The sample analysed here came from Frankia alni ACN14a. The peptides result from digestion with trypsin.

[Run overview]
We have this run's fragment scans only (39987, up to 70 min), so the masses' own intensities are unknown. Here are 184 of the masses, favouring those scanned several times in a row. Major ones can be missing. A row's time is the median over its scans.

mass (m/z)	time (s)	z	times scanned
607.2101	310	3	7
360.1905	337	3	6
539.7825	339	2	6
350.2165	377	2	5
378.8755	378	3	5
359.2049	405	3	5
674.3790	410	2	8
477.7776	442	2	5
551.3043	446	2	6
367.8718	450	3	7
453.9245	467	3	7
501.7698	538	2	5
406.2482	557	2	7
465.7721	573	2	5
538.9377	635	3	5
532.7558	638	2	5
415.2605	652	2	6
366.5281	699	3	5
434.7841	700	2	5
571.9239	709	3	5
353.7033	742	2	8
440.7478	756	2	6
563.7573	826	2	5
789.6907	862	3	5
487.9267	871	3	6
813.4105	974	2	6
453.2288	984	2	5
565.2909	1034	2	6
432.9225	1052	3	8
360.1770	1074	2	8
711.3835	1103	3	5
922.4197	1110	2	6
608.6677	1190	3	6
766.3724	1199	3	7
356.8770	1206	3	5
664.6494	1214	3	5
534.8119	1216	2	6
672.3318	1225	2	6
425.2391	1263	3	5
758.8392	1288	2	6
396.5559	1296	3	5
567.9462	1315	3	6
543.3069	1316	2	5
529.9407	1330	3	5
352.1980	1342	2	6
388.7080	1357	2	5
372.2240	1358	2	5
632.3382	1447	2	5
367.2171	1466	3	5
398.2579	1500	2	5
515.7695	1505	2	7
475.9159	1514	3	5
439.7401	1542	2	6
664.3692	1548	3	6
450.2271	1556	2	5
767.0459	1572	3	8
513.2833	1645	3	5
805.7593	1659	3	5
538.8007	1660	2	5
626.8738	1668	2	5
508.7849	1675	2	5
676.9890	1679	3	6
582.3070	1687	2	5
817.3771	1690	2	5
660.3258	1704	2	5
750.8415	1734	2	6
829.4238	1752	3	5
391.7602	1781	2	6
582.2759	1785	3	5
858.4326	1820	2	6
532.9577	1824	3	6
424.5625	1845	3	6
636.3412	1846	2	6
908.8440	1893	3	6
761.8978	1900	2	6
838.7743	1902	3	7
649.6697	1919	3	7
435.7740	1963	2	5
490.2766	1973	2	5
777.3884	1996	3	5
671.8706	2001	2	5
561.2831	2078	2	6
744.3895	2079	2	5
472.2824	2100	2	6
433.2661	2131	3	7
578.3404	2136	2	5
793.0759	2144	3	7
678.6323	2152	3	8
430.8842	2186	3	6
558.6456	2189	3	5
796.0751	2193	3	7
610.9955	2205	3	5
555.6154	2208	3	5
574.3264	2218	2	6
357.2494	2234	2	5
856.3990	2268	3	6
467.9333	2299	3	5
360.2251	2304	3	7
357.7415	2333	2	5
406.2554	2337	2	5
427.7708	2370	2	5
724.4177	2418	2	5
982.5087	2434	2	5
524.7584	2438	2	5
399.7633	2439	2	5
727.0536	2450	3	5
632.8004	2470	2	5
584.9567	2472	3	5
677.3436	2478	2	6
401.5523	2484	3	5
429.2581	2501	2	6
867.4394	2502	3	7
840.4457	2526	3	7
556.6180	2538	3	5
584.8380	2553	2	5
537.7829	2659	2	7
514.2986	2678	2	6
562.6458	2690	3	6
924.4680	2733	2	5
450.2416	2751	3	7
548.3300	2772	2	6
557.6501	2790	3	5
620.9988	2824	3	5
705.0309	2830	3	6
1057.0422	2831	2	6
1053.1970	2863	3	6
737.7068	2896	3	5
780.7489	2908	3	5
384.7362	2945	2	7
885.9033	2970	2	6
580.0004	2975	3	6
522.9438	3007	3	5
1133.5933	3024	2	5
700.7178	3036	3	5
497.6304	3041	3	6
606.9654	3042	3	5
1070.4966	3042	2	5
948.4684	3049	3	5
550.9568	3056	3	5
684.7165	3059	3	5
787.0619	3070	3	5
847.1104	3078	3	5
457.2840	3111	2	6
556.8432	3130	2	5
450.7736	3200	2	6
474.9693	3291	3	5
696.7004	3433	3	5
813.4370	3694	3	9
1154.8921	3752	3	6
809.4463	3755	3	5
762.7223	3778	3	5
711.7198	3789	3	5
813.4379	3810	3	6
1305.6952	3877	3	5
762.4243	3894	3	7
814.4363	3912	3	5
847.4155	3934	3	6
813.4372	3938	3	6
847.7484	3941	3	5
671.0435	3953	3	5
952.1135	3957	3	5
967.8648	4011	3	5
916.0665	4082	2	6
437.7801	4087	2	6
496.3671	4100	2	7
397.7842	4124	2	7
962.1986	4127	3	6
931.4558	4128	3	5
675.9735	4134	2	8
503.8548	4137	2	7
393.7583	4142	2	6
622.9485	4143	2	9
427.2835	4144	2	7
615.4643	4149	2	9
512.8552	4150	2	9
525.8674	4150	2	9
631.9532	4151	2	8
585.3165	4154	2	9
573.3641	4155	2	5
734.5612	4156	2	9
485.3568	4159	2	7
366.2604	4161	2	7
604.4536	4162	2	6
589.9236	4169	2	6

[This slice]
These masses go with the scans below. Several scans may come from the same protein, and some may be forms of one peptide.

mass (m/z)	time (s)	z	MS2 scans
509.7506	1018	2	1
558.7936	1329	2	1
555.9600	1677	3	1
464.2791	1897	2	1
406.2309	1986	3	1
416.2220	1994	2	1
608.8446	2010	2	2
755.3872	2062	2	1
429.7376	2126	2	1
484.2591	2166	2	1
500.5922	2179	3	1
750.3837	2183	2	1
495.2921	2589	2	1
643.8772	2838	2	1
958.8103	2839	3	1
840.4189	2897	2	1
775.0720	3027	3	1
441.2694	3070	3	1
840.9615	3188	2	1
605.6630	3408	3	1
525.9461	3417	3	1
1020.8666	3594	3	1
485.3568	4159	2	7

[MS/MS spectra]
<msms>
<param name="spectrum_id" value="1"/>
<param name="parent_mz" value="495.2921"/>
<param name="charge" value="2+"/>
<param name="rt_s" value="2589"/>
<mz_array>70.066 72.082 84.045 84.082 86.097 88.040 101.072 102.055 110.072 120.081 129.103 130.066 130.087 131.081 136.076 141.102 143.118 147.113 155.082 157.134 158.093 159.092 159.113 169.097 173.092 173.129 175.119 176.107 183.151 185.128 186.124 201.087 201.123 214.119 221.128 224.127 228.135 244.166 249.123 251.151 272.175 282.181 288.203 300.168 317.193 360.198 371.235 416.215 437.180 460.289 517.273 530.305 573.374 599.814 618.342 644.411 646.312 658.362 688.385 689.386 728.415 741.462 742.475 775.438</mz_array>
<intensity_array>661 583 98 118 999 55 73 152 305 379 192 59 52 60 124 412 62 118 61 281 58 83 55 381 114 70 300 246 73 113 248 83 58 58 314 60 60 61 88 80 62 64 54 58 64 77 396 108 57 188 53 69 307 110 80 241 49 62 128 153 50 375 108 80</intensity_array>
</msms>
Match: FTPALATLR, probability 0.99
Peaks accounted for:
70.07 → Imm-P
86.10 → Imm-L/I
120.08 → Imm-F
141.10 → int(PA-CO)
155.08 → int(AT-H2O)
157.13 → int(AL-CO)
158.09 → y1-NH3
169.10 → int(PA)
173.09 → int(AT)
175.12 → y1
185.13 → int(AL)
221.13 → a2
249.12 → b2
282.18 → int(PAL)
288.20 → y2
371.24 → y7²⁺
460.29 → y4
573.37 → y5
644.41 → y6
741.46 → y7

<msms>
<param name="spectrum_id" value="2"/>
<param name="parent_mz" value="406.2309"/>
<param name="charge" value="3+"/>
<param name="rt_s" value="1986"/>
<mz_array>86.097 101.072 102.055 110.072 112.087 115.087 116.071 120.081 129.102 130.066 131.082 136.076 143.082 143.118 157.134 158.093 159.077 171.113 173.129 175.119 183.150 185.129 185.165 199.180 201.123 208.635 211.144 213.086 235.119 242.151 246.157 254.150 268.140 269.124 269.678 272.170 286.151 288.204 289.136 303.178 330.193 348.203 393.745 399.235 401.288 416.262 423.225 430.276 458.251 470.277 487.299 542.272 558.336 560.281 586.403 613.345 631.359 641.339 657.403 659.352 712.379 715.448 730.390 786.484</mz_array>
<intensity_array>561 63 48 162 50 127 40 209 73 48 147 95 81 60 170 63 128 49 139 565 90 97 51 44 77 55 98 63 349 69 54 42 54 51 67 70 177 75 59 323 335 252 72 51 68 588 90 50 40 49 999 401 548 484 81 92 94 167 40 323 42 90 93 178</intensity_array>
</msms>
Match: HPLPDVAALQR, probability 0.99
Peaks accounted for:
86.10 → Imm-L/I
101.07 → Imm-Q
110.07 → Imm-H
112.09 → Imm-R-NH3
115.09 → int(AA-CO)
143.08 → int(AA)
143.12 → int(VA-CO)
157.13 → int(AL-CO)
158.09 → y1-NH3
171.11 → int(VA)
175.12 → y1
183.15 → int(PL-CO)
185.13 → int(AL)
208.64 → y3²⁺
211.14 → int(PL)
213.09 → int(PD)
235.12 → b2
242.15 → int(LQ)
286.15 → y2-NH3
303.18 → y2
330.19 → b3-H2O
348.20 → b3
399.24 → y3-NH3
416.26 → y3
423.23 → int(PLPD)
470.28 → y4-NH3
487.30 → y4
542.27 → b5-H2O
558.34 → y5
560.28 → b5
631.36 → a6
641.34 → b6-H2O
657.40 → y6
659.35 → b6
712.38 → b7-H2O
730.39 → b7

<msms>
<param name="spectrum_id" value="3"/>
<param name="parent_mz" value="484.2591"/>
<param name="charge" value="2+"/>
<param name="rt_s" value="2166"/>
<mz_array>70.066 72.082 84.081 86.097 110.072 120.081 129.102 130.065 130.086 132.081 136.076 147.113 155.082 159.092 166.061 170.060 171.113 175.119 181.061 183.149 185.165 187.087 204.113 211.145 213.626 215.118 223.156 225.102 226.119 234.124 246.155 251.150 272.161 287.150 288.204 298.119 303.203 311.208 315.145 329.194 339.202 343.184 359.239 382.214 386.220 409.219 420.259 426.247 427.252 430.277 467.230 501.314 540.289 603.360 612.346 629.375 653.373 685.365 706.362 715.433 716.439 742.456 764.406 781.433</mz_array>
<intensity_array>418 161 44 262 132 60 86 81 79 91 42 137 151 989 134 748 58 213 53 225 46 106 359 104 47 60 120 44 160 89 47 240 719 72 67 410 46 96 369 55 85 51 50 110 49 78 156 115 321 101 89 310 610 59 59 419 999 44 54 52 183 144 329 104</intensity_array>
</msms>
Match: WQLGGPPGR, probability 0.99
Peaks accounted for:
70.07 → Imm-P
86.10 → Imm-L/I
155.08 → int(GP)
159.09 → Imm-W
171.11 → int(LG)
175.12 → y1
213.63 → y4²⁺
287.15 → a2
298.12 → b2-NH3
315.15 → b2
329.19 → y3
409.22 → y4-NH3
426.25 → y4
540.29 → y6
653.37 → y7
764.41 → y8-NH3
781.43 → y8

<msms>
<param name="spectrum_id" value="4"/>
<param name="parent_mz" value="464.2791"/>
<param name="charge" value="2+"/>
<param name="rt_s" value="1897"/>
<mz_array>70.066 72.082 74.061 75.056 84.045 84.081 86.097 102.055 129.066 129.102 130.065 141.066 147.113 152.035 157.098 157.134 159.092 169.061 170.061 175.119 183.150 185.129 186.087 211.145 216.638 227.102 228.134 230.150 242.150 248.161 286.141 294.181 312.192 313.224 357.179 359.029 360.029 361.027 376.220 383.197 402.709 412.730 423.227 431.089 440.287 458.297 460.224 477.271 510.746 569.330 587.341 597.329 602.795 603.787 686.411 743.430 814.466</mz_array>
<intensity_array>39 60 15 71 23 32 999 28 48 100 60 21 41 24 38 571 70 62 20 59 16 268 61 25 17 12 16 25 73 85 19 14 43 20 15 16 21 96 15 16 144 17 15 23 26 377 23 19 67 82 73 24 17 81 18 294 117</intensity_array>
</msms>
Match: LAGVEPLTK, probability 0.99
Peaks accounted for:
70.07 → Imm-P
72.08 → Imm-V
74.06 → Imm-T
84.05 → Imm-E-H2O
84.08 → Imm-K-NH3
86.10 → Imm-L/I
102.06 → Imm-E
129.07 → int(AG)
129.10 → y1-H2O
147.11 → y1
157.10 → int(GV)
157.13 → a2
183.15 → int(PL-CO)
185.13 → b2
211.15 → int(PL)
227.10 → int(EP)
228.13 → int(AGV)
230.15 → y2-H2O
242.15 → b3
248.16 → y2
286.14 → int(GVE)
294.18 → int(PLT-H2O)
312.19 → int(PLT)
357.18 → int(AGVE)
440.29 → y4-H2O
458.30 → y4
569.33 → y5-H2O
587.34 → y5
686.41 → y6
743.43 → y7
814.47 → y8

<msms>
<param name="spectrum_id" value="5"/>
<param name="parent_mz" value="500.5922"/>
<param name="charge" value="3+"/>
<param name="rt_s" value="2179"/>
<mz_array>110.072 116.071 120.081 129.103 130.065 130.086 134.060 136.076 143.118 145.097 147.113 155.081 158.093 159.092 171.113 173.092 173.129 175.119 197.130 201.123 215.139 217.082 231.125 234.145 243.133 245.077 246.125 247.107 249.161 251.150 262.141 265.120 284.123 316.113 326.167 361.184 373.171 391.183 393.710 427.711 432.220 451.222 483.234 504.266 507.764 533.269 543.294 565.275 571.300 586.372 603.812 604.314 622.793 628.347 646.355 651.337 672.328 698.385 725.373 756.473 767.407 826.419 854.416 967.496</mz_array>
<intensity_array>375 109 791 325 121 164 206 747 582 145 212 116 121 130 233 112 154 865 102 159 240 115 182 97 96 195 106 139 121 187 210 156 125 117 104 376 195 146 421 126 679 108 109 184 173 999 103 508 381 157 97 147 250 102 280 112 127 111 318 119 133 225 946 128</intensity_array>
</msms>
Match: WRVEPGELTAADR, probability 0.99
Peaks accounted for:
158.09 → y1-NH3
159.09 → Imm-W
175.12 → y1
284.12 → int(EPG)
361.18 → y3
427.71 → b7²⁺
432.22 → y4
533.27 → y5
571.30 → b4
628.35 → y6-H2O
646.36 → y6
725.37 → b6
826.42 → a7
854.42 → b7
967.50 → b8

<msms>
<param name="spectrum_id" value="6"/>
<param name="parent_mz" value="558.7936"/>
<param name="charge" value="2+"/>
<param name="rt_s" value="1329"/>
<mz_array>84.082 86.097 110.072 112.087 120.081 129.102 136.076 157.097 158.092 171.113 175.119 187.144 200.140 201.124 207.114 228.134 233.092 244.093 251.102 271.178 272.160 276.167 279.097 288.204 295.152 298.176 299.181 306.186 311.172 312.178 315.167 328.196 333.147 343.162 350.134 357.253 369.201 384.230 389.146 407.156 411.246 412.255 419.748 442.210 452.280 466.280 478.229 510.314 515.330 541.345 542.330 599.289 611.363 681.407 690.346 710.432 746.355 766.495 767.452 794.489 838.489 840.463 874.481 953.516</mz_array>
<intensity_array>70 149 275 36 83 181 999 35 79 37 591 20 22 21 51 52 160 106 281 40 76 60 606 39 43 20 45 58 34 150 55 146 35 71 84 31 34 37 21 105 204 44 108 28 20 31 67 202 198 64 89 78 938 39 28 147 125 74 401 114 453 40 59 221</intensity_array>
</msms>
Match: YDAGVTVVHR, probability 0.99
Peaks accounted for:
110.07 → Imm-H
112.09 → Imm-R-NH3
129.10 → int(GV-CO)
136.08 → Imm-Y
157.10 → int(GV)
158.09 → y1-NH3
175.12 → y1
201.12 → int(VT)
228.13 → int(AGV)
244.09 → int(DAG)
251.10 → a2
279.10 → b2
295.15 → y2-NH3
306.19 → y5²⁺
312.18 → y2
343.16 → int(DAGV)
350.13 → b3
384.23 → y7²⁺
389.15 → b4-H2O
407.16 → b4
411.25 → y3
419.75 → y8²⁺
510.31 → y4
611.36 → y5
710.43 → y6
767.45 → y7
838.49 → y8
953.52 → y9
Looks chimeric with: VLRPGGTLHFTEHGR, charge 3, m/z 559.64; its peaks: y3 369.20, y5 599.29, b7 681.41, y6 746.36, b8 794.49

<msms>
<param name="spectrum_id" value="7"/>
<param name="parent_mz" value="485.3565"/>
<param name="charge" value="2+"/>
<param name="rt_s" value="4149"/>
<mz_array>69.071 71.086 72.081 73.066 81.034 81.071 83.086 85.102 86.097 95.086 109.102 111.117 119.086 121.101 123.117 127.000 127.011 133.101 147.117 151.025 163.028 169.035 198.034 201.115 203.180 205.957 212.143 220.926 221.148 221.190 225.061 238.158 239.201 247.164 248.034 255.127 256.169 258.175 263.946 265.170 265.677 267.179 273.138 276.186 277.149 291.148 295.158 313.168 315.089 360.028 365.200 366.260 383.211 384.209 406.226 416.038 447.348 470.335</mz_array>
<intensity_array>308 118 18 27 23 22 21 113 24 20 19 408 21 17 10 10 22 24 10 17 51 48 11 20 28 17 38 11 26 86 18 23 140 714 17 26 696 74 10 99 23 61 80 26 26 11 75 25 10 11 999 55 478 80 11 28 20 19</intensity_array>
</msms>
Match: no confident match

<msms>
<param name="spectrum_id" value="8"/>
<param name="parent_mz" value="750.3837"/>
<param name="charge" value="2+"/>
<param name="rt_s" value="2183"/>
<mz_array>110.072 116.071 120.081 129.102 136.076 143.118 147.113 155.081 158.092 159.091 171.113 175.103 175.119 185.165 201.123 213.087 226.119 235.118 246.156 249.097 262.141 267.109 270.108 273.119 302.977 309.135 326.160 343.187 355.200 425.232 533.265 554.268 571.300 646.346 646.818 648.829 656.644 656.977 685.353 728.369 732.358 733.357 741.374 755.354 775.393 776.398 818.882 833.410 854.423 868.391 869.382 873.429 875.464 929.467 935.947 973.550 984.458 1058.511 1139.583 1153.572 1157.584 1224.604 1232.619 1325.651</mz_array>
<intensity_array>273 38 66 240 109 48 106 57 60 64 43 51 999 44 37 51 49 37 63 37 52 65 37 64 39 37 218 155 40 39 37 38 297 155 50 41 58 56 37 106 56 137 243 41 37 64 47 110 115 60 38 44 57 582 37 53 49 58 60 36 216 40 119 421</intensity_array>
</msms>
Same neutral mass as scan 5, in a different charge state and at about the same time. The peaks in common include scan 5's b4, b7, y1, y5 and y6.
Match: WRVEPGELTAADR, probability 0.99
Peaks accounted for:
155.08 → int(PG)
158.09 → y1-NH3
159.09 → Imm-W
175.12 → y1
273.12 → y2-NH3
326.16 → b2-NH3
343.19 → b2
425.23 → b3-NH3
533.27 → y5
554.27 → b4-NH3
571.30 → b4
646.35 → y6
648.83 → y12-NH3²⁺
741.37 → parent-H2O²⁺
775.39 → y7
854.42 → b7
929.47 → y9
1058.51 → y10
1139.58 → b10
1157.58 → y11
1325.65 → b12

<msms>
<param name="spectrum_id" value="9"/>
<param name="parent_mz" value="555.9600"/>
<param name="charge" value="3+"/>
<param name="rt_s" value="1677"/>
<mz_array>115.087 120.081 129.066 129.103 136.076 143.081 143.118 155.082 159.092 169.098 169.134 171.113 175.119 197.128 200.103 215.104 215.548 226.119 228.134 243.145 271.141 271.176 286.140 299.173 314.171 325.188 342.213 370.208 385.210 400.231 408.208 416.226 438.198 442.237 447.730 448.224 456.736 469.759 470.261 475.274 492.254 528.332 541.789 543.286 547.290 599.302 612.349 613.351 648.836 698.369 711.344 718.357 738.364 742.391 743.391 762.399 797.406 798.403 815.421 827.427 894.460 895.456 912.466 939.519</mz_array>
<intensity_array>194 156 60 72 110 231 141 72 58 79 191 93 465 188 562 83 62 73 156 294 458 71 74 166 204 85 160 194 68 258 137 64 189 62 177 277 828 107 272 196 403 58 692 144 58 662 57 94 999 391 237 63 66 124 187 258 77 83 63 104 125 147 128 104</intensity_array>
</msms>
Match: AAGAVVDVAPPGADGSRR, probability 0.99
Peaks accounted for:
115.09 → a2
129.07 → int(AG)
143.08 → b2
143.12 → int(AV-CO)
155.08 → int(PG)
169.10 → int(AP)
171.11 → int(AV)
175.12 → y1
200.10 → b3
215.10 → int(VD)
226.12 → int(PGA)
228.13 → int(GAV)
243.15 → a4
271.14 → b4
286.14 → int(DVA)
299.17 → int(AGAV)
314.17 → int(VVD)
342.21 → a5
370.21 → b5
385.21 → int(AVVD)
408.21 → y8²⁺
438.20 → int(PPGAD)
447.73 → y9-H2O²⁺
448.22 → y9-NH3²⁺
456.74 → y9²⁺
475.27 → y4
492.25 → y10²⁺
541.79 → y11²⁺
599.30 → y12²⁺
648.84 → y13²⁺
698.37 → y14²⁺
718.36 → y7
762.40 → y16²⁺
797.41 → y8-H2O
894.46 → y9-H2O
912.47 → y9

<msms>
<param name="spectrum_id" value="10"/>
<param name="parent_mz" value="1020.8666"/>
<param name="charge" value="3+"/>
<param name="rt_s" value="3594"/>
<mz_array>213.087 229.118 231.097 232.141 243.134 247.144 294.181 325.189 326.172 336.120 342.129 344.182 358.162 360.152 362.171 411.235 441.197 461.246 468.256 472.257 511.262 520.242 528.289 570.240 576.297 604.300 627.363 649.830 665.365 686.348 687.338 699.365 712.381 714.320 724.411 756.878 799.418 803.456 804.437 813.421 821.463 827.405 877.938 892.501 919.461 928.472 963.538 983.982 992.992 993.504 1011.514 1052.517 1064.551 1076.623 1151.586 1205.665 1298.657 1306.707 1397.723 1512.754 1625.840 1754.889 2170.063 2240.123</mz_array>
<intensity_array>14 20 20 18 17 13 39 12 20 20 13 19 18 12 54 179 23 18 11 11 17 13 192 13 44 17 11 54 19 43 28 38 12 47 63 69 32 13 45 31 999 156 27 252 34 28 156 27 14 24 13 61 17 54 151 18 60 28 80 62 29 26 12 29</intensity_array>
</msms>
Match: DGYLAGHIPGAVFVDLETELAAPPVPAQGR, probability 0.99
Peaks accounted for:
213.09 → int(ET-H2O)
229.12 → int(DL)
231.10 → int(ET)
232.14 → y2
243.13 → int(LE)
247.14 → int(VF)
294.18 → int(PPV)
325.19 → int(PGAV)
326.17 → int(LET-H2O)
336.12 → b3
344.18 → int(LET)
358.16 → int(DLE)
362.17 → int(FVD)
411.24 → y8²⁺
472.26 → int(PGAVF)
511.26 → y5-NH3
520.24 → b5
528.29 → y5
576.30 → b12²⁺
627.36 → y6
649.83 → b13²⁺
699.37 → b14²⁺
714.32 → b7
724.41 → y7
756.88 → b15²⁺
804.44 → y8-NH3
813.42 → b16²⁺
821.46 → y8
827.41 → b8
877.94 → b17²⁺
892.50 → y9
919.46 → b18-H2O²⁺
928.47 → b18²⁺
963.54 → y10
983.98 → b19-H2O²⁺
992.99 → b19²⁺
1052.52 → b11
1076.62 → y11
1151.59 → b12
1205.67 → y12
1298.66 → b13
1306.71 → y13
1397.72 → b14
1512.75 → b15
1625.84 → b16
1754.89 → b17
2240.12 → b22

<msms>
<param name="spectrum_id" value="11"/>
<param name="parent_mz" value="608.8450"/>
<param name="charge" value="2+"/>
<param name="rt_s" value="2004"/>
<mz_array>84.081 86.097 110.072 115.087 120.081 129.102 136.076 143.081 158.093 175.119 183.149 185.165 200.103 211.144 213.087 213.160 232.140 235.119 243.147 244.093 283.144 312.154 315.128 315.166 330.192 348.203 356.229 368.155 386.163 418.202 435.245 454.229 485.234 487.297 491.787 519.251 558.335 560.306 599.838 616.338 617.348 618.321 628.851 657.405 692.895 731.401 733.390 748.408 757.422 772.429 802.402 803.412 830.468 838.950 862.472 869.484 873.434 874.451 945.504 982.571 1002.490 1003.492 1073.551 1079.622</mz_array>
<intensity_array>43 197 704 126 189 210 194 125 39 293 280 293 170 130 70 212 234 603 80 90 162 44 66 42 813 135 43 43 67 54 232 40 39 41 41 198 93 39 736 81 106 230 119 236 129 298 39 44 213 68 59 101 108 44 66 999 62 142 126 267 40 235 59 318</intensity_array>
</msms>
Same neutral mass as scan 2, at another charge and at about the same time. The peaks in common include that scan's b2, b3, y1, y4, y5 and y6.
Match: HPLPDVAALQR, probability 0.99
Peaks accounted for:
86.10 → Imm-L/I
110.07 → Imm-H
115.09 → int(AA-CO)
143.08 → int(AA)
158.09 → y1-NH3
175.12 → y1
183.15 → int(PL-CO)
211.14 → int(PL)
213.09 → int(PD)
235.12 → b2
312.15 → int(PDV)
330.19 → b3-H2O
348.20 → b3
435.25 → y8²⁺
454.23 → int(PDVAA)
487.30 → y4
491.79 → y9²⁺
558.34 → y5
599.84 → parent-H2O²⁺
657.41 → y6
772.43 → y7
869.48 → y8
982.57 → y9
1079.62 → y10

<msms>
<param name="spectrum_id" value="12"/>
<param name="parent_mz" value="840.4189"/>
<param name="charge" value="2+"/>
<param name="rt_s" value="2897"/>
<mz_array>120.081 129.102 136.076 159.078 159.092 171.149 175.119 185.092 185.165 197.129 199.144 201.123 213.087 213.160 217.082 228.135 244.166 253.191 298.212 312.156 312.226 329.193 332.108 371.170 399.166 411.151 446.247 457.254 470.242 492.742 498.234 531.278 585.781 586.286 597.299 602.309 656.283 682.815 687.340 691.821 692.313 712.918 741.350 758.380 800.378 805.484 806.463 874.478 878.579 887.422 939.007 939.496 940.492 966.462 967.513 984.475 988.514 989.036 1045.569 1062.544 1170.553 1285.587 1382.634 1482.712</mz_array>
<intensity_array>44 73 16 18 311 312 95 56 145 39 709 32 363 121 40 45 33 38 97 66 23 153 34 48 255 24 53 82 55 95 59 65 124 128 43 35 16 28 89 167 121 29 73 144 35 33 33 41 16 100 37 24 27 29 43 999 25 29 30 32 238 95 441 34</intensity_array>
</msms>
Match: VVVPDWPEATEQPGR, probability 0.90
Peaks accounted for:
159.09 → Imm-W
171.15 → a2
175.12 → y1
185.09 → int(PD-CO)
197.13 → int(VP)
199.14 → b2
213.09 → int(PD)
298.21 → b3
312.16 → int(VPD)
329.19 → y3
399.17 → int(PDW)
457.25 → y4
492.74 → y9²⁺
498.23 → int(VPDW)
585.78 → y10²⁺
586.29 → y10²⁺ M+1
682.82 → y12-H2O²⁺
687.34 → y6
691.82 → y12²⁺
741.35 → y13²⁺
758.38 → y7
887.42 → y8
966.46 → y9-H2O
984.48 → y9
1170.55 → y10
1285.59 → y11
1382.63 → y12

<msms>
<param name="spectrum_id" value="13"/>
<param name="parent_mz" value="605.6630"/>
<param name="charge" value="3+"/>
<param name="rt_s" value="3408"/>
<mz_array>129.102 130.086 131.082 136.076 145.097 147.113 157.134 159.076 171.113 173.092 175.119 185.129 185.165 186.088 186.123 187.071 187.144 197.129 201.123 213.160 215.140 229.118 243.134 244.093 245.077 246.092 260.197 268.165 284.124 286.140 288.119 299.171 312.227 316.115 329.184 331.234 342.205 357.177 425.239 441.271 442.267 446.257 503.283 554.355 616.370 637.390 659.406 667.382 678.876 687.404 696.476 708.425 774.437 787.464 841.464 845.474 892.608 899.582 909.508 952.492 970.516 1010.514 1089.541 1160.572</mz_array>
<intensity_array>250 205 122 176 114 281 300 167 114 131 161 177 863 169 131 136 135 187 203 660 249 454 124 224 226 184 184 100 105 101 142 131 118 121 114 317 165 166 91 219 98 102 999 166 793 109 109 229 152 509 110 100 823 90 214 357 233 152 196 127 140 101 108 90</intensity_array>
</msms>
Match: LVVELTADEASALGDALK, probability 0.99
Peaks accounted for:
129.10 → y1-H2O
130.09 → y1-NH3
131.08 → int(AS-CO)
145.10 → int(TA-CO)
147.11 → y1
157.13 → int(AL-CO)
159.08 → int(AS)
171.11 → int(LG)
173.09 → int(TA)
185.13 → int(AL)
185.17 → a2
187.07 → int(AD)
187.14 → int(LT-CO)
197.13 → int(LT-H2O)
201.12 → int(VE-CO)
213.16 → b2
215.14 → int(LT)
229.12 → int(VE)
243.13 → int(EL)
244.09 → int(GDA)
245.08 → int(DE)
260.20 → y2
286.14 → int(LGD)
288.12 → int(TAD)
312.23 → b3
316.12 → int(ADE)
329.18 → int(SALG)
331.23 → y3
342.21 → int(VEL)
357.18 → int(ALGD)
441.27 → b4
446.26 → y4
503.28 → y5
554.36 → b5
616.37 → y6
637.39 → b6-H2O
687.40 → y7
708.43 → b7-H2O
774.44 → y8
841.46 → b8
845.47 → y9
952.49 → b9-H2O
970.52 → b9
1089.54 → y11
1160.57 → y12

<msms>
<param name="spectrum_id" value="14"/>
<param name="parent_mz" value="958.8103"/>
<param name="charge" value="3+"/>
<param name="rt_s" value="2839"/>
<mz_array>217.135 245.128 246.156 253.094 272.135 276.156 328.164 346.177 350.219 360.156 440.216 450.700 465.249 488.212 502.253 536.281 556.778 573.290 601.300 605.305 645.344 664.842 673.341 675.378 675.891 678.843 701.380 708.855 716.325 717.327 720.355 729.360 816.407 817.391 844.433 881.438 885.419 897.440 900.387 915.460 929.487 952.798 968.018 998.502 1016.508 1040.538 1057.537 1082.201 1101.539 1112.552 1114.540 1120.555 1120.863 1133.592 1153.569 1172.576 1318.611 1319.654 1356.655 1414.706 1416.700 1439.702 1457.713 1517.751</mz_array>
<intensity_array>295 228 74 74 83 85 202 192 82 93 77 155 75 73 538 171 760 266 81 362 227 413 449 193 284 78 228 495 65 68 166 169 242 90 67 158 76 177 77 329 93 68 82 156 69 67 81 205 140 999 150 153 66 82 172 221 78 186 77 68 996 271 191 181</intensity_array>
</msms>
Match: no peptide assigned
Part of the spectrum fits: VLHDAHPDLNPFTPFDQIDKAPEEK, charge 3, m/z 958.47; its peaks: y2 276.16, b3 350.22, b4 465.25, y4 502.25, b5 536.28, y5 573.29, b6 673.34, y6 701.38, y7 816.41, b8 885.42, y8 929.49, b9 998.50, b10 1112.55, y10 1172.58, y11 1319.65, y12 1416.70, b13 1457.71, y13 1517.75

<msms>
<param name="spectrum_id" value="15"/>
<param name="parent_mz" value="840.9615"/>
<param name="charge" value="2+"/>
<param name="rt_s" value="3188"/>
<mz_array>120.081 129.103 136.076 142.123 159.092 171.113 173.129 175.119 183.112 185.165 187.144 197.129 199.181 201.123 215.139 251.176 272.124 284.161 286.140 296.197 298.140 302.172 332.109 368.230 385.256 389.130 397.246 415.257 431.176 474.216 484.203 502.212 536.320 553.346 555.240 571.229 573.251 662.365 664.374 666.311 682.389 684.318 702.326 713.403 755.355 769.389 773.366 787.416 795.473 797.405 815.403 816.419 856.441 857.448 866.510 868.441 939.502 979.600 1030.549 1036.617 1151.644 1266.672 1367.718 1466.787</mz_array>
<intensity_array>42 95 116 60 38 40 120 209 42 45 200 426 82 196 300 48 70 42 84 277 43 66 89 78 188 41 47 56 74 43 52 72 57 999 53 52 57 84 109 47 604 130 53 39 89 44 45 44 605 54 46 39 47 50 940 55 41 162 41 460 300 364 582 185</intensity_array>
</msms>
Match: ITVTDDGLAIEPAPLR, probability 0.99
Peaks accounted for:
171.11 → int(GL)
173.13 → int(TV-CO)
175.12 → y1
183.11 → int(TV-H2O)
187.14 → a2
197.13 → b2-H2O
201.12 → int(TV)
215.14 → b2
284.16 → int(TVT-H2O)
286.14 → int(DGL)
296.20 → b3-H2O
298.14 → int(EPA)
302.17 → int(TVT)
332.11 → int(TDD)
368.23 → y3-NH3
385.26 → y3
389.13 → int(TDDG)
397.25 → b4-H2O
415.26 → b4
431.18 → int(VTDD)
536.32 → y5-NH3
553.35 → y5
664.37 → y6-H2O
682.39 → y6
684.32 → b7-H2O
702.33 → b7
795.47 → y7
797.41 → b8-H2O
866.51 → y8
868.44 → b9-H2O
979.60 → y9
1036.62 → y10
1151.64 → y11
1266.67 → y12
1367.72 → y13
1466.79 → y14

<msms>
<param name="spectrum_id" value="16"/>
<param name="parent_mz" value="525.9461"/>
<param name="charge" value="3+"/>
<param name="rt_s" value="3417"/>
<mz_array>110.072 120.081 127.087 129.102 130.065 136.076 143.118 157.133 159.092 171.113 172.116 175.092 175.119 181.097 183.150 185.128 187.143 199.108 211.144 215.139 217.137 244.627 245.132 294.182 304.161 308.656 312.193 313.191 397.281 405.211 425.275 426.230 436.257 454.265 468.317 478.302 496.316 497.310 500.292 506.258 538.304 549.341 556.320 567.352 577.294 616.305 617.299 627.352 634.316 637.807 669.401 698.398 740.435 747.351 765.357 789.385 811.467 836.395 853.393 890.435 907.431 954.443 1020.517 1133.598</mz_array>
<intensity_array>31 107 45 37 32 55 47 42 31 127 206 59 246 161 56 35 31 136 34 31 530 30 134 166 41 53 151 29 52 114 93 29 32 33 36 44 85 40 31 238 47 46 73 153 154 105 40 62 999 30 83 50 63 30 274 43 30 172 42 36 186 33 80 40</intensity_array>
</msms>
Match: MLPTLLAAMGATTER, probability 0.99
Peaks accounted for:
157.13 → int(LA-CO)
171.11 → int(PT-CO)
175.12 → y1
181.10 → int(PT-H2O)
183.15 → int(LP-CO)
185.13 → int(LA)
187.14 → int(TL-CO)
199.11 → int(PT)
211.14 → int(LP)
215.14 → int(TL)
217.14 → a2
244.63 → y4-H2O²⁺
245.13 → b2
294.18 → int(LPT-H2O)
304.16 → y2
308.66 → y6-H2O²⁺
312.19 → int(LPT)
405.21 → y3
425.28 → int(LPTL)
496.32 → int(PTLLA)
506.26 → y4
538.30 → b5-H2O
556.32 → b5
567.35 → int(PTLLAA)
577.29 → y5
616.31 → y6-H2O
634.32 → y6
669.40 → b6
740.44 → b7
747.35 → y7-H2O
765.36 → y7
836.40 → y8
907.43 → y9
1020.52 → y10
1133.60 → y11

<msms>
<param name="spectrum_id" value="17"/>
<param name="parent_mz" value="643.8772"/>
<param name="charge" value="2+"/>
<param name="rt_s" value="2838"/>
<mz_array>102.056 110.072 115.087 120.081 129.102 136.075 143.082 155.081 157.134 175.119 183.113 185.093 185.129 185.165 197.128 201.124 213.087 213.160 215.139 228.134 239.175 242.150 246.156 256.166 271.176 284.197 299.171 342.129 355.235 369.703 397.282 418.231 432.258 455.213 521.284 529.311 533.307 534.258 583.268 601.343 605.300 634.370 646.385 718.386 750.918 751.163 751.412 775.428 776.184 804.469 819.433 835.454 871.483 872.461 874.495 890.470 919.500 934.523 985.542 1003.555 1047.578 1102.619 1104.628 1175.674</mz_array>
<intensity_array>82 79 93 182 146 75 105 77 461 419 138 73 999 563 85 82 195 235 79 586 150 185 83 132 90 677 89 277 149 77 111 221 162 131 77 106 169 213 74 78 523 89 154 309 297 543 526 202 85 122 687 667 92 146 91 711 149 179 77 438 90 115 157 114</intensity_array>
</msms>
Match: ALVLATLANGTSR, probability 0.99
Peaks accounted for:
157.13 → a2
175.12 → y1
185.13 → b2
185.17 → int(LV-CO)
197.13 → int(TL-H2O)
213.16 → int(LV)
215.14 → int(TL)
284.20 → b3
397.28 → b4
534.26 → y5
605.30 → y6
718.39 → y7
819.43 → y8
872.46 → y9-H2O
890.47 → y9
985.54 → y10-H2O
1003.56 → y10
1102.62 → y11
Looks chimeric with: AGVAPDELAGIVPHQANLR, charge 3, m/z 643.35; its peaks: b3 228.13, b4 299.17, y5 601.34, y7 835.45, y8 934.52, y10 1104.63, y11 1175.67

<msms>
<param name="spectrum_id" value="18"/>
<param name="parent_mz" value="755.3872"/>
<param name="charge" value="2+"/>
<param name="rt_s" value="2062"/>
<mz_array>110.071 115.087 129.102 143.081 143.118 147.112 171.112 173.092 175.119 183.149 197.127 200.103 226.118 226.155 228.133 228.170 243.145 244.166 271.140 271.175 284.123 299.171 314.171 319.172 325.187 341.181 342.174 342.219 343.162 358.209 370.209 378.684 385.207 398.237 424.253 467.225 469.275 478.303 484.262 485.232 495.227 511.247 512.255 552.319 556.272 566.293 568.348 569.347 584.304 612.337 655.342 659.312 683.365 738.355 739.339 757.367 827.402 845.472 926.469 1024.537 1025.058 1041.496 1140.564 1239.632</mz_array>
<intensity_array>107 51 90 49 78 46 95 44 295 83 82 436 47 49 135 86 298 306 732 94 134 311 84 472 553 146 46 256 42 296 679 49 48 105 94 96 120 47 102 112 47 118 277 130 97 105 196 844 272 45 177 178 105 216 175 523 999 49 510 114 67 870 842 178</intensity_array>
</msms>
Against scan 9, the neutral mass is about 156.10 Da lighter. Shared peaks include scan 9's b2, b3, b4, b5 and y1. Moved by the same mass, divided by the ion's charge: that scan's y4 to 319.17 (y3 here), y9²⁺ to 378.68 (y8²⁺ here).
Match: AAGAVVDVAPPGADGSR, probability 0.99
Peaks accounted for:
115.09 → a2
143.08 → b2
143.12 → int(AV-CO)
171.11 → int(AV)
175.12 → y1
200.10 → b3
226.12 → int(PGA)
228.13 → int(GAV)
243.15 → a4
271.14 → b4
299.17 → int(AGAV)
314.17 → int(VVD)
319.17 → y3
370.21 → b5
378.68 → y8²⁺
385.21 → int(AVVD)
469.28 → b6
566.29 → b7-H2O
584.30 → b7
659.31 → y7
683.37 → b8
738.36 → y8-H2O
739.34 → y8-NH3
827.40 → y9
926.47 → y10
1041.50 → y11
1140.56 → y12
1239.63 → y13

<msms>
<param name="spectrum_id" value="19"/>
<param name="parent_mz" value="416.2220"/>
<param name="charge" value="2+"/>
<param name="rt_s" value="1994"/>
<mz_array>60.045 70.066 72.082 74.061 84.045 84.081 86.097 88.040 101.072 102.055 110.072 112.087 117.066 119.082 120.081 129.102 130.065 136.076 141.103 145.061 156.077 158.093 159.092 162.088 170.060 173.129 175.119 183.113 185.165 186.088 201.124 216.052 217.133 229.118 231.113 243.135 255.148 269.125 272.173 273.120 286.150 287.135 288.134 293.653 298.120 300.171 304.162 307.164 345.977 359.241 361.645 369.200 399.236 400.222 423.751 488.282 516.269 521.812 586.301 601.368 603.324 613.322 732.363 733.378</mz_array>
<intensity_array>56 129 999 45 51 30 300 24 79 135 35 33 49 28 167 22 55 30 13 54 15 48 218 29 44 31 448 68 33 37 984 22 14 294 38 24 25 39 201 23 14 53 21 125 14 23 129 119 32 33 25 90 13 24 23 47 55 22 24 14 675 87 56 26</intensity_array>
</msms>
Match: TVPDFPR, probability 0.60 / other, probability 0.40
Peaks accounted for:
70.07 → Imm-P
72.08 → Imm-V
74.06 → a1
88.04 → Imm-D
112.09 → Imm-R-NH3
120.08 → Imm-F
158.09 → y1-NH3
173.13 → a2
175.12 → y1
183.11 → b2-H2O
201.12 → b2
255.15 → y2-NH3
272.17 → y2
307.16 → y5-H2O²⁺
Looks chimeric with: SGQFTDPFGHR, charge 3, m/z 416.86; its peaks: b2 145.06, b3 273.12, y3 369.20, y4 516.27, y5 613.32

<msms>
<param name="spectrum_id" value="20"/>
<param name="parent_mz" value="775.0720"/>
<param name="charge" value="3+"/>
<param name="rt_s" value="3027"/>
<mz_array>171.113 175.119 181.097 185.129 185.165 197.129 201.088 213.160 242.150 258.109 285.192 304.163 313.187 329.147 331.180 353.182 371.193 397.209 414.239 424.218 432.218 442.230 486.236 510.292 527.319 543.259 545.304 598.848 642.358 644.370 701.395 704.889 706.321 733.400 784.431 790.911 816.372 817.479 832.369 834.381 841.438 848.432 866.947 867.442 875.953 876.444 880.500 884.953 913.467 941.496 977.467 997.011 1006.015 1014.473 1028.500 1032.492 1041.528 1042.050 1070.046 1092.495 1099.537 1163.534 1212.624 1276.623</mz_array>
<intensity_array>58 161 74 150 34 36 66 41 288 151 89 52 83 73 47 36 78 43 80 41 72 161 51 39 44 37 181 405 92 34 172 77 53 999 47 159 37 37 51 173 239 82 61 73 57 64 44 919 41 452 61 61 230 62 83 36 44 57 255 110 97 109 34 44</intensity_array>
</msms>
Match: ALGAEISTDGPDWIVRPAPTTR, probability 0.99
Peaks accounted for:
171.11 → int(LG)
175.12 → y1
185.13 → b2
185.17 → int(IV-CO)
201.09 → int(AE)
213.16 → int(IV)
242.15 → b3
258.11 → int(GAE)
285.19 → a4
313.19 → b4
371.19 → int(LGAE)
424.22 → b5-H2O
442.23 → b5
545.30 → y5
598.85 → y10²⁺
704.89 → y12²⁺
733.40 → y13²⁺
790.91 → y14²⁺
841.44 → b16²⁺
875.95 → y16-H2O²⁺
876.44 → y16-NH3²⁺
880.50 → y8-NH3
884.95 → y16²⁺
941.50 → y17²⁺
997.01 → y18-H2O²⁺
1006.02 → y18²⁺
1041.53 → y19²⁺
1070.05 → y20²⁺

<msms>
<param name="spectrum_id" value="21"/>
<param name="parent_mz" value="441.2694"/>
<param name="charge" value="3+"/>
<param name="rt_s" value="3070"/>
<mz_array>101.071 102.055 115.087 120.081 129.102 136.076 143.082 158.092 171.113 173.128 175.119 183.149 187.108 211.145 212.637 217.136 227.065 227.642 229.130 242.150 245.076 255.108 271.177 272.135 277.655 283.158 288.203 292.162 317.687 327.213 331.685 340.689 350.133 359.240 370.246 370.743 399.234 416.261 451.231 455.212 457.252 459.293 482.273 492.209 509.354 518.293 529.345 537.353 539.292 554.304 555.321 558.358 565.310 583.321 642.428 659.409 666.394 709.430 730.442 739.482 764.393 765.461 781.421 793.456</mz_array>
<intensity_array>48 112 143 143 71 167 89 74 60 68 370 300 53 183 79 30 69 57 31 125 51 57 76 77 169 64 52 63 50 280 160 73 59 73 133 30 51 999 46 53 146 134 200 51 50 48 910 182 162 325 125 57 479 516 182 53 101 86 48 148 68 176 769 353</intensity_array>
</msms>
Match: DRPLTPLLGALR, probability 0.99
Peaks accounted for:
158.09 → y1-NH3
171.11 → int(LG)
175.12 → y1
183.15 → int(PL-CO)
211.15 → int(PL)
242.15 → int(LGA)
255.11 → b2-NH3
271.18 → y2-NH3
272.14 → b2
283.16 → b5-H2O²⁺
288.20 → y2
292.16 → b5²⁺
331.69 → b6-H2O²⁺
340.69 → b6²⁺
359.24 → y3
370.25 → y7²⁺
399.23 → y4-NH3
416.26 → y4
482.27 → b4
529.35 → y5
555.32 → a5
565.31 → b5-H2O
583.32 → b5
642.43 → y6
739.48 → y7
765.46 → a7
793.46 → b7
Looks chimeric with: AAADYVATVLQAK, charge 3, m/z 440.91; its peaks: b2 143.08, y4 459.29, b5 492.21, y5 558.36, y6 659.41, y7 730.44

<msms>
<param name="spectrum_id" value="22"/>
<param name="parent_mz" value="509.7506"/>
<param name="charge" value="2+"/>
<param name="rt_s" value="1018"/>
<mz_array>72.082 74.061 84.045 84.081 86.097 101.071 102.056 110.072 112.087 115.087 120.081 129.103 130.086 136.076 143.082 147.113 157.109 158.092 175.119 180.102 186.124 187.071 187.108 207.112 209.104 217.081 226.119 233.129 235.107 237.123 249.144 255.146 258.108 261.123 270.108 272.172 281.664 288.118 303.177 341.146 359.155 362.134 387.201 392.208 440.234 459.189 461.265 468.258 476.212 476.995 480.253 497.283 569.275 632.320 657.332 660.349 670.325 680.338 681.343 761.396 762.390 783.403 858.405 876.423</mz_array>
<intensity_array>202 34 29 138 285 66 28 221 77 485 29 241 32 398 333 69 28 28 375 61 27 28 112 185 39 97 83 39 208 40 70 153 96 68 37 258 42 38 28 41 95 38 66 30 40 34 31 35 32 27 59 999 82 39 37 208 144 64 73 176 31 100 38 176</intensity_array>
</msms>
Match: AADTYPQPR, probability 0.99
Peaks accounted for:
74.06 → Imm-T
84.05 → Imm-Q-NH3
101.07 → Imm-Q
112.09 → Imm-R-NH3
115.09 → a2
136.08 → Imm-Y
143.08 → b2
157.11 → y1-H2O
158.09 → y1-NH3
175.12 → y1
187.07 → int(AD)
217.08 → int(DT)
226.12 → int(PQ)
233.13 → int(YP-CO)
249.14 → y4²⁺
255.15 → y2-NH3
258.11 → b3
261.12 → int(YP)
270.11 → int(ADT-H2O)
272.17 → y2
288.12 → int(ADT)
341.15 → b4-H2O
359.16 → b4
480.25 → y4-NH3
497.28 → y4
660.35 → y5
761.40 → y6
858.41 → y7-H2O
876.42 → y7

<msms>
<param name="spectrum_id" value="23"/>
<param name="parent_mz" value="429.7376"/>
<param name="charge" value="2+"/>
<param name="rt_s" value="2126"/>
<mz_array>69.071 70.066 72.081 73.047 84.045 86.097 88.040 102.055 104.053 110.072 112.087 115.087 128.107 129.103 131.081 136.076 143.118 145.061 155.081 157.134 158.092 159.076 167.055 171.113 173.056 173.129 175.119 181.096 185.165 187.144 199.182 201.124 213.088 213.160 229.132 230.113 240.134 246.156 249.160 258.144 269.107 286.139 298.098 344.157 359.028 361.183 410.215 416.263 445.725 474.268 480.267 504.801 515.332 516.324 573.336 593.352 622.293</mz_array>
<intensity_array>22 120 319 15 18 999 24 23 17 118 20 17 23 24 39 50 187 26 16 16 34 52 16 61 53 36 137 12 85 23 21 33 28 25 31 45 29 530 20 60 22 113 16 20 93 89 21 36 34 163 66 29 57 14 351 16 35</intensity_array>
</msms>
Match: DGIVLDAR, probability 0.99
Peaks accounted for:
72.08 → Imm-V
86.10 → Imm-L/I
88.04 → a1
112.09 → Imm-R-NH3
143.12 → int(GI-CO)
145.06 → a2
158.09 → y1-NH3
171.11 → int(GI)
173.06 → b2
175.12 → y1
185.17 → int(IV-CO)
213.16 → int(IV)
229.13 → y2-NH3
246.16 → y2
258.14 → a3
286.14 → b3
344.16 → y3-NH3
361.18 → y3
474.27 → y4
573.34 → y5

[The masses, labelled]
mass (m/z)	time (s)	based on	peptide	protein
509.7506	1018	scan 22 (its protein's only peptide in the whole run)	AADTYPQPR	Uncharacterized protein (Q0RUC6) (rests on one peptide)
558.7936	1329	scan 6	YDAGVTVVHR	aroA
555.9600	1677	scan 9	AAGAVVDVAPPGADGSRR	aroA
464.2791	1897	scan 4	LAGVEPLTK	rpmI
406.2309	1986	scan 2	HPLPDVAALQR	sseA
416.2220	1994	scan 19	TVPDFPR (uncertain)	aroA, if the peptide is right
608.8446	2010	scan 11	HPLPDVAALQR	sseA
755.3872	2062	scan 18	AAGAVVDVAPPGADGSR	aroA
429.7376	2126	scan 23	DGIVLDAR	sseA
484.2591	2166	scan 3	WQLGGPPGR	sseA
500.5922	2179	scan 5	WRVEPGELTAADR	aroA
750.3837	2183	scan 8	WRVEPGELTAADR	aroA
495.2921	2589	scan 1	FTPALATLR	aroA
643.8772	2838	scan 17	ALVLATLANGTSR	aroA
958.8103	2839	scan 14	unlabelled	-
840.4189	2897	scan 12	VVVPDWPEATEQPGR	aroA
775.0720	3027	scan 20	ALGAEISTDGPDWIVRPAPTTR	aroA
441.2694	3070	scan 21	DRPLTPLLGALR	aroA
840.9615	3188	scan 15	ITVTDDGLAIEPAPLR	aroA
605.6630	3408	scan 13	LVVELTADEASALGDALK	DUF3117 domain-containing protein (Q0RCV4)
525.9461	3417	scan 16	MLPTLLAAMGATTER	aroA
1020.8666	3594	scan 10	DGYLAGHIPGAVFVDLETELAAPPVPAQGR	sseA
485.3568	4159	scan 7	unlabelled	-

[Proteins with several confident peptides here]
- Scans 1, 5, 6, 8, 9, 12, 15, 16, 17, 18, 20 and 21: 11 peptides of 3-phosphoshikimate 1-carboxyvinyltransferase (aroA, Q0RD35). These scans cover residues 42-54, 73-94, 112-120, 134-145, 192-201, 220-250, 273-302 and 373-388 of its 439 residues. Scan 19 may belong here too.
- Scans 2, 3, 10, 11 and 23: 4 peptides of 3-mercaptopyruvate sulfurtransferase (sseA, Q0REW6). These scans cover residues 28-77 and 166-173 of its 280 residues.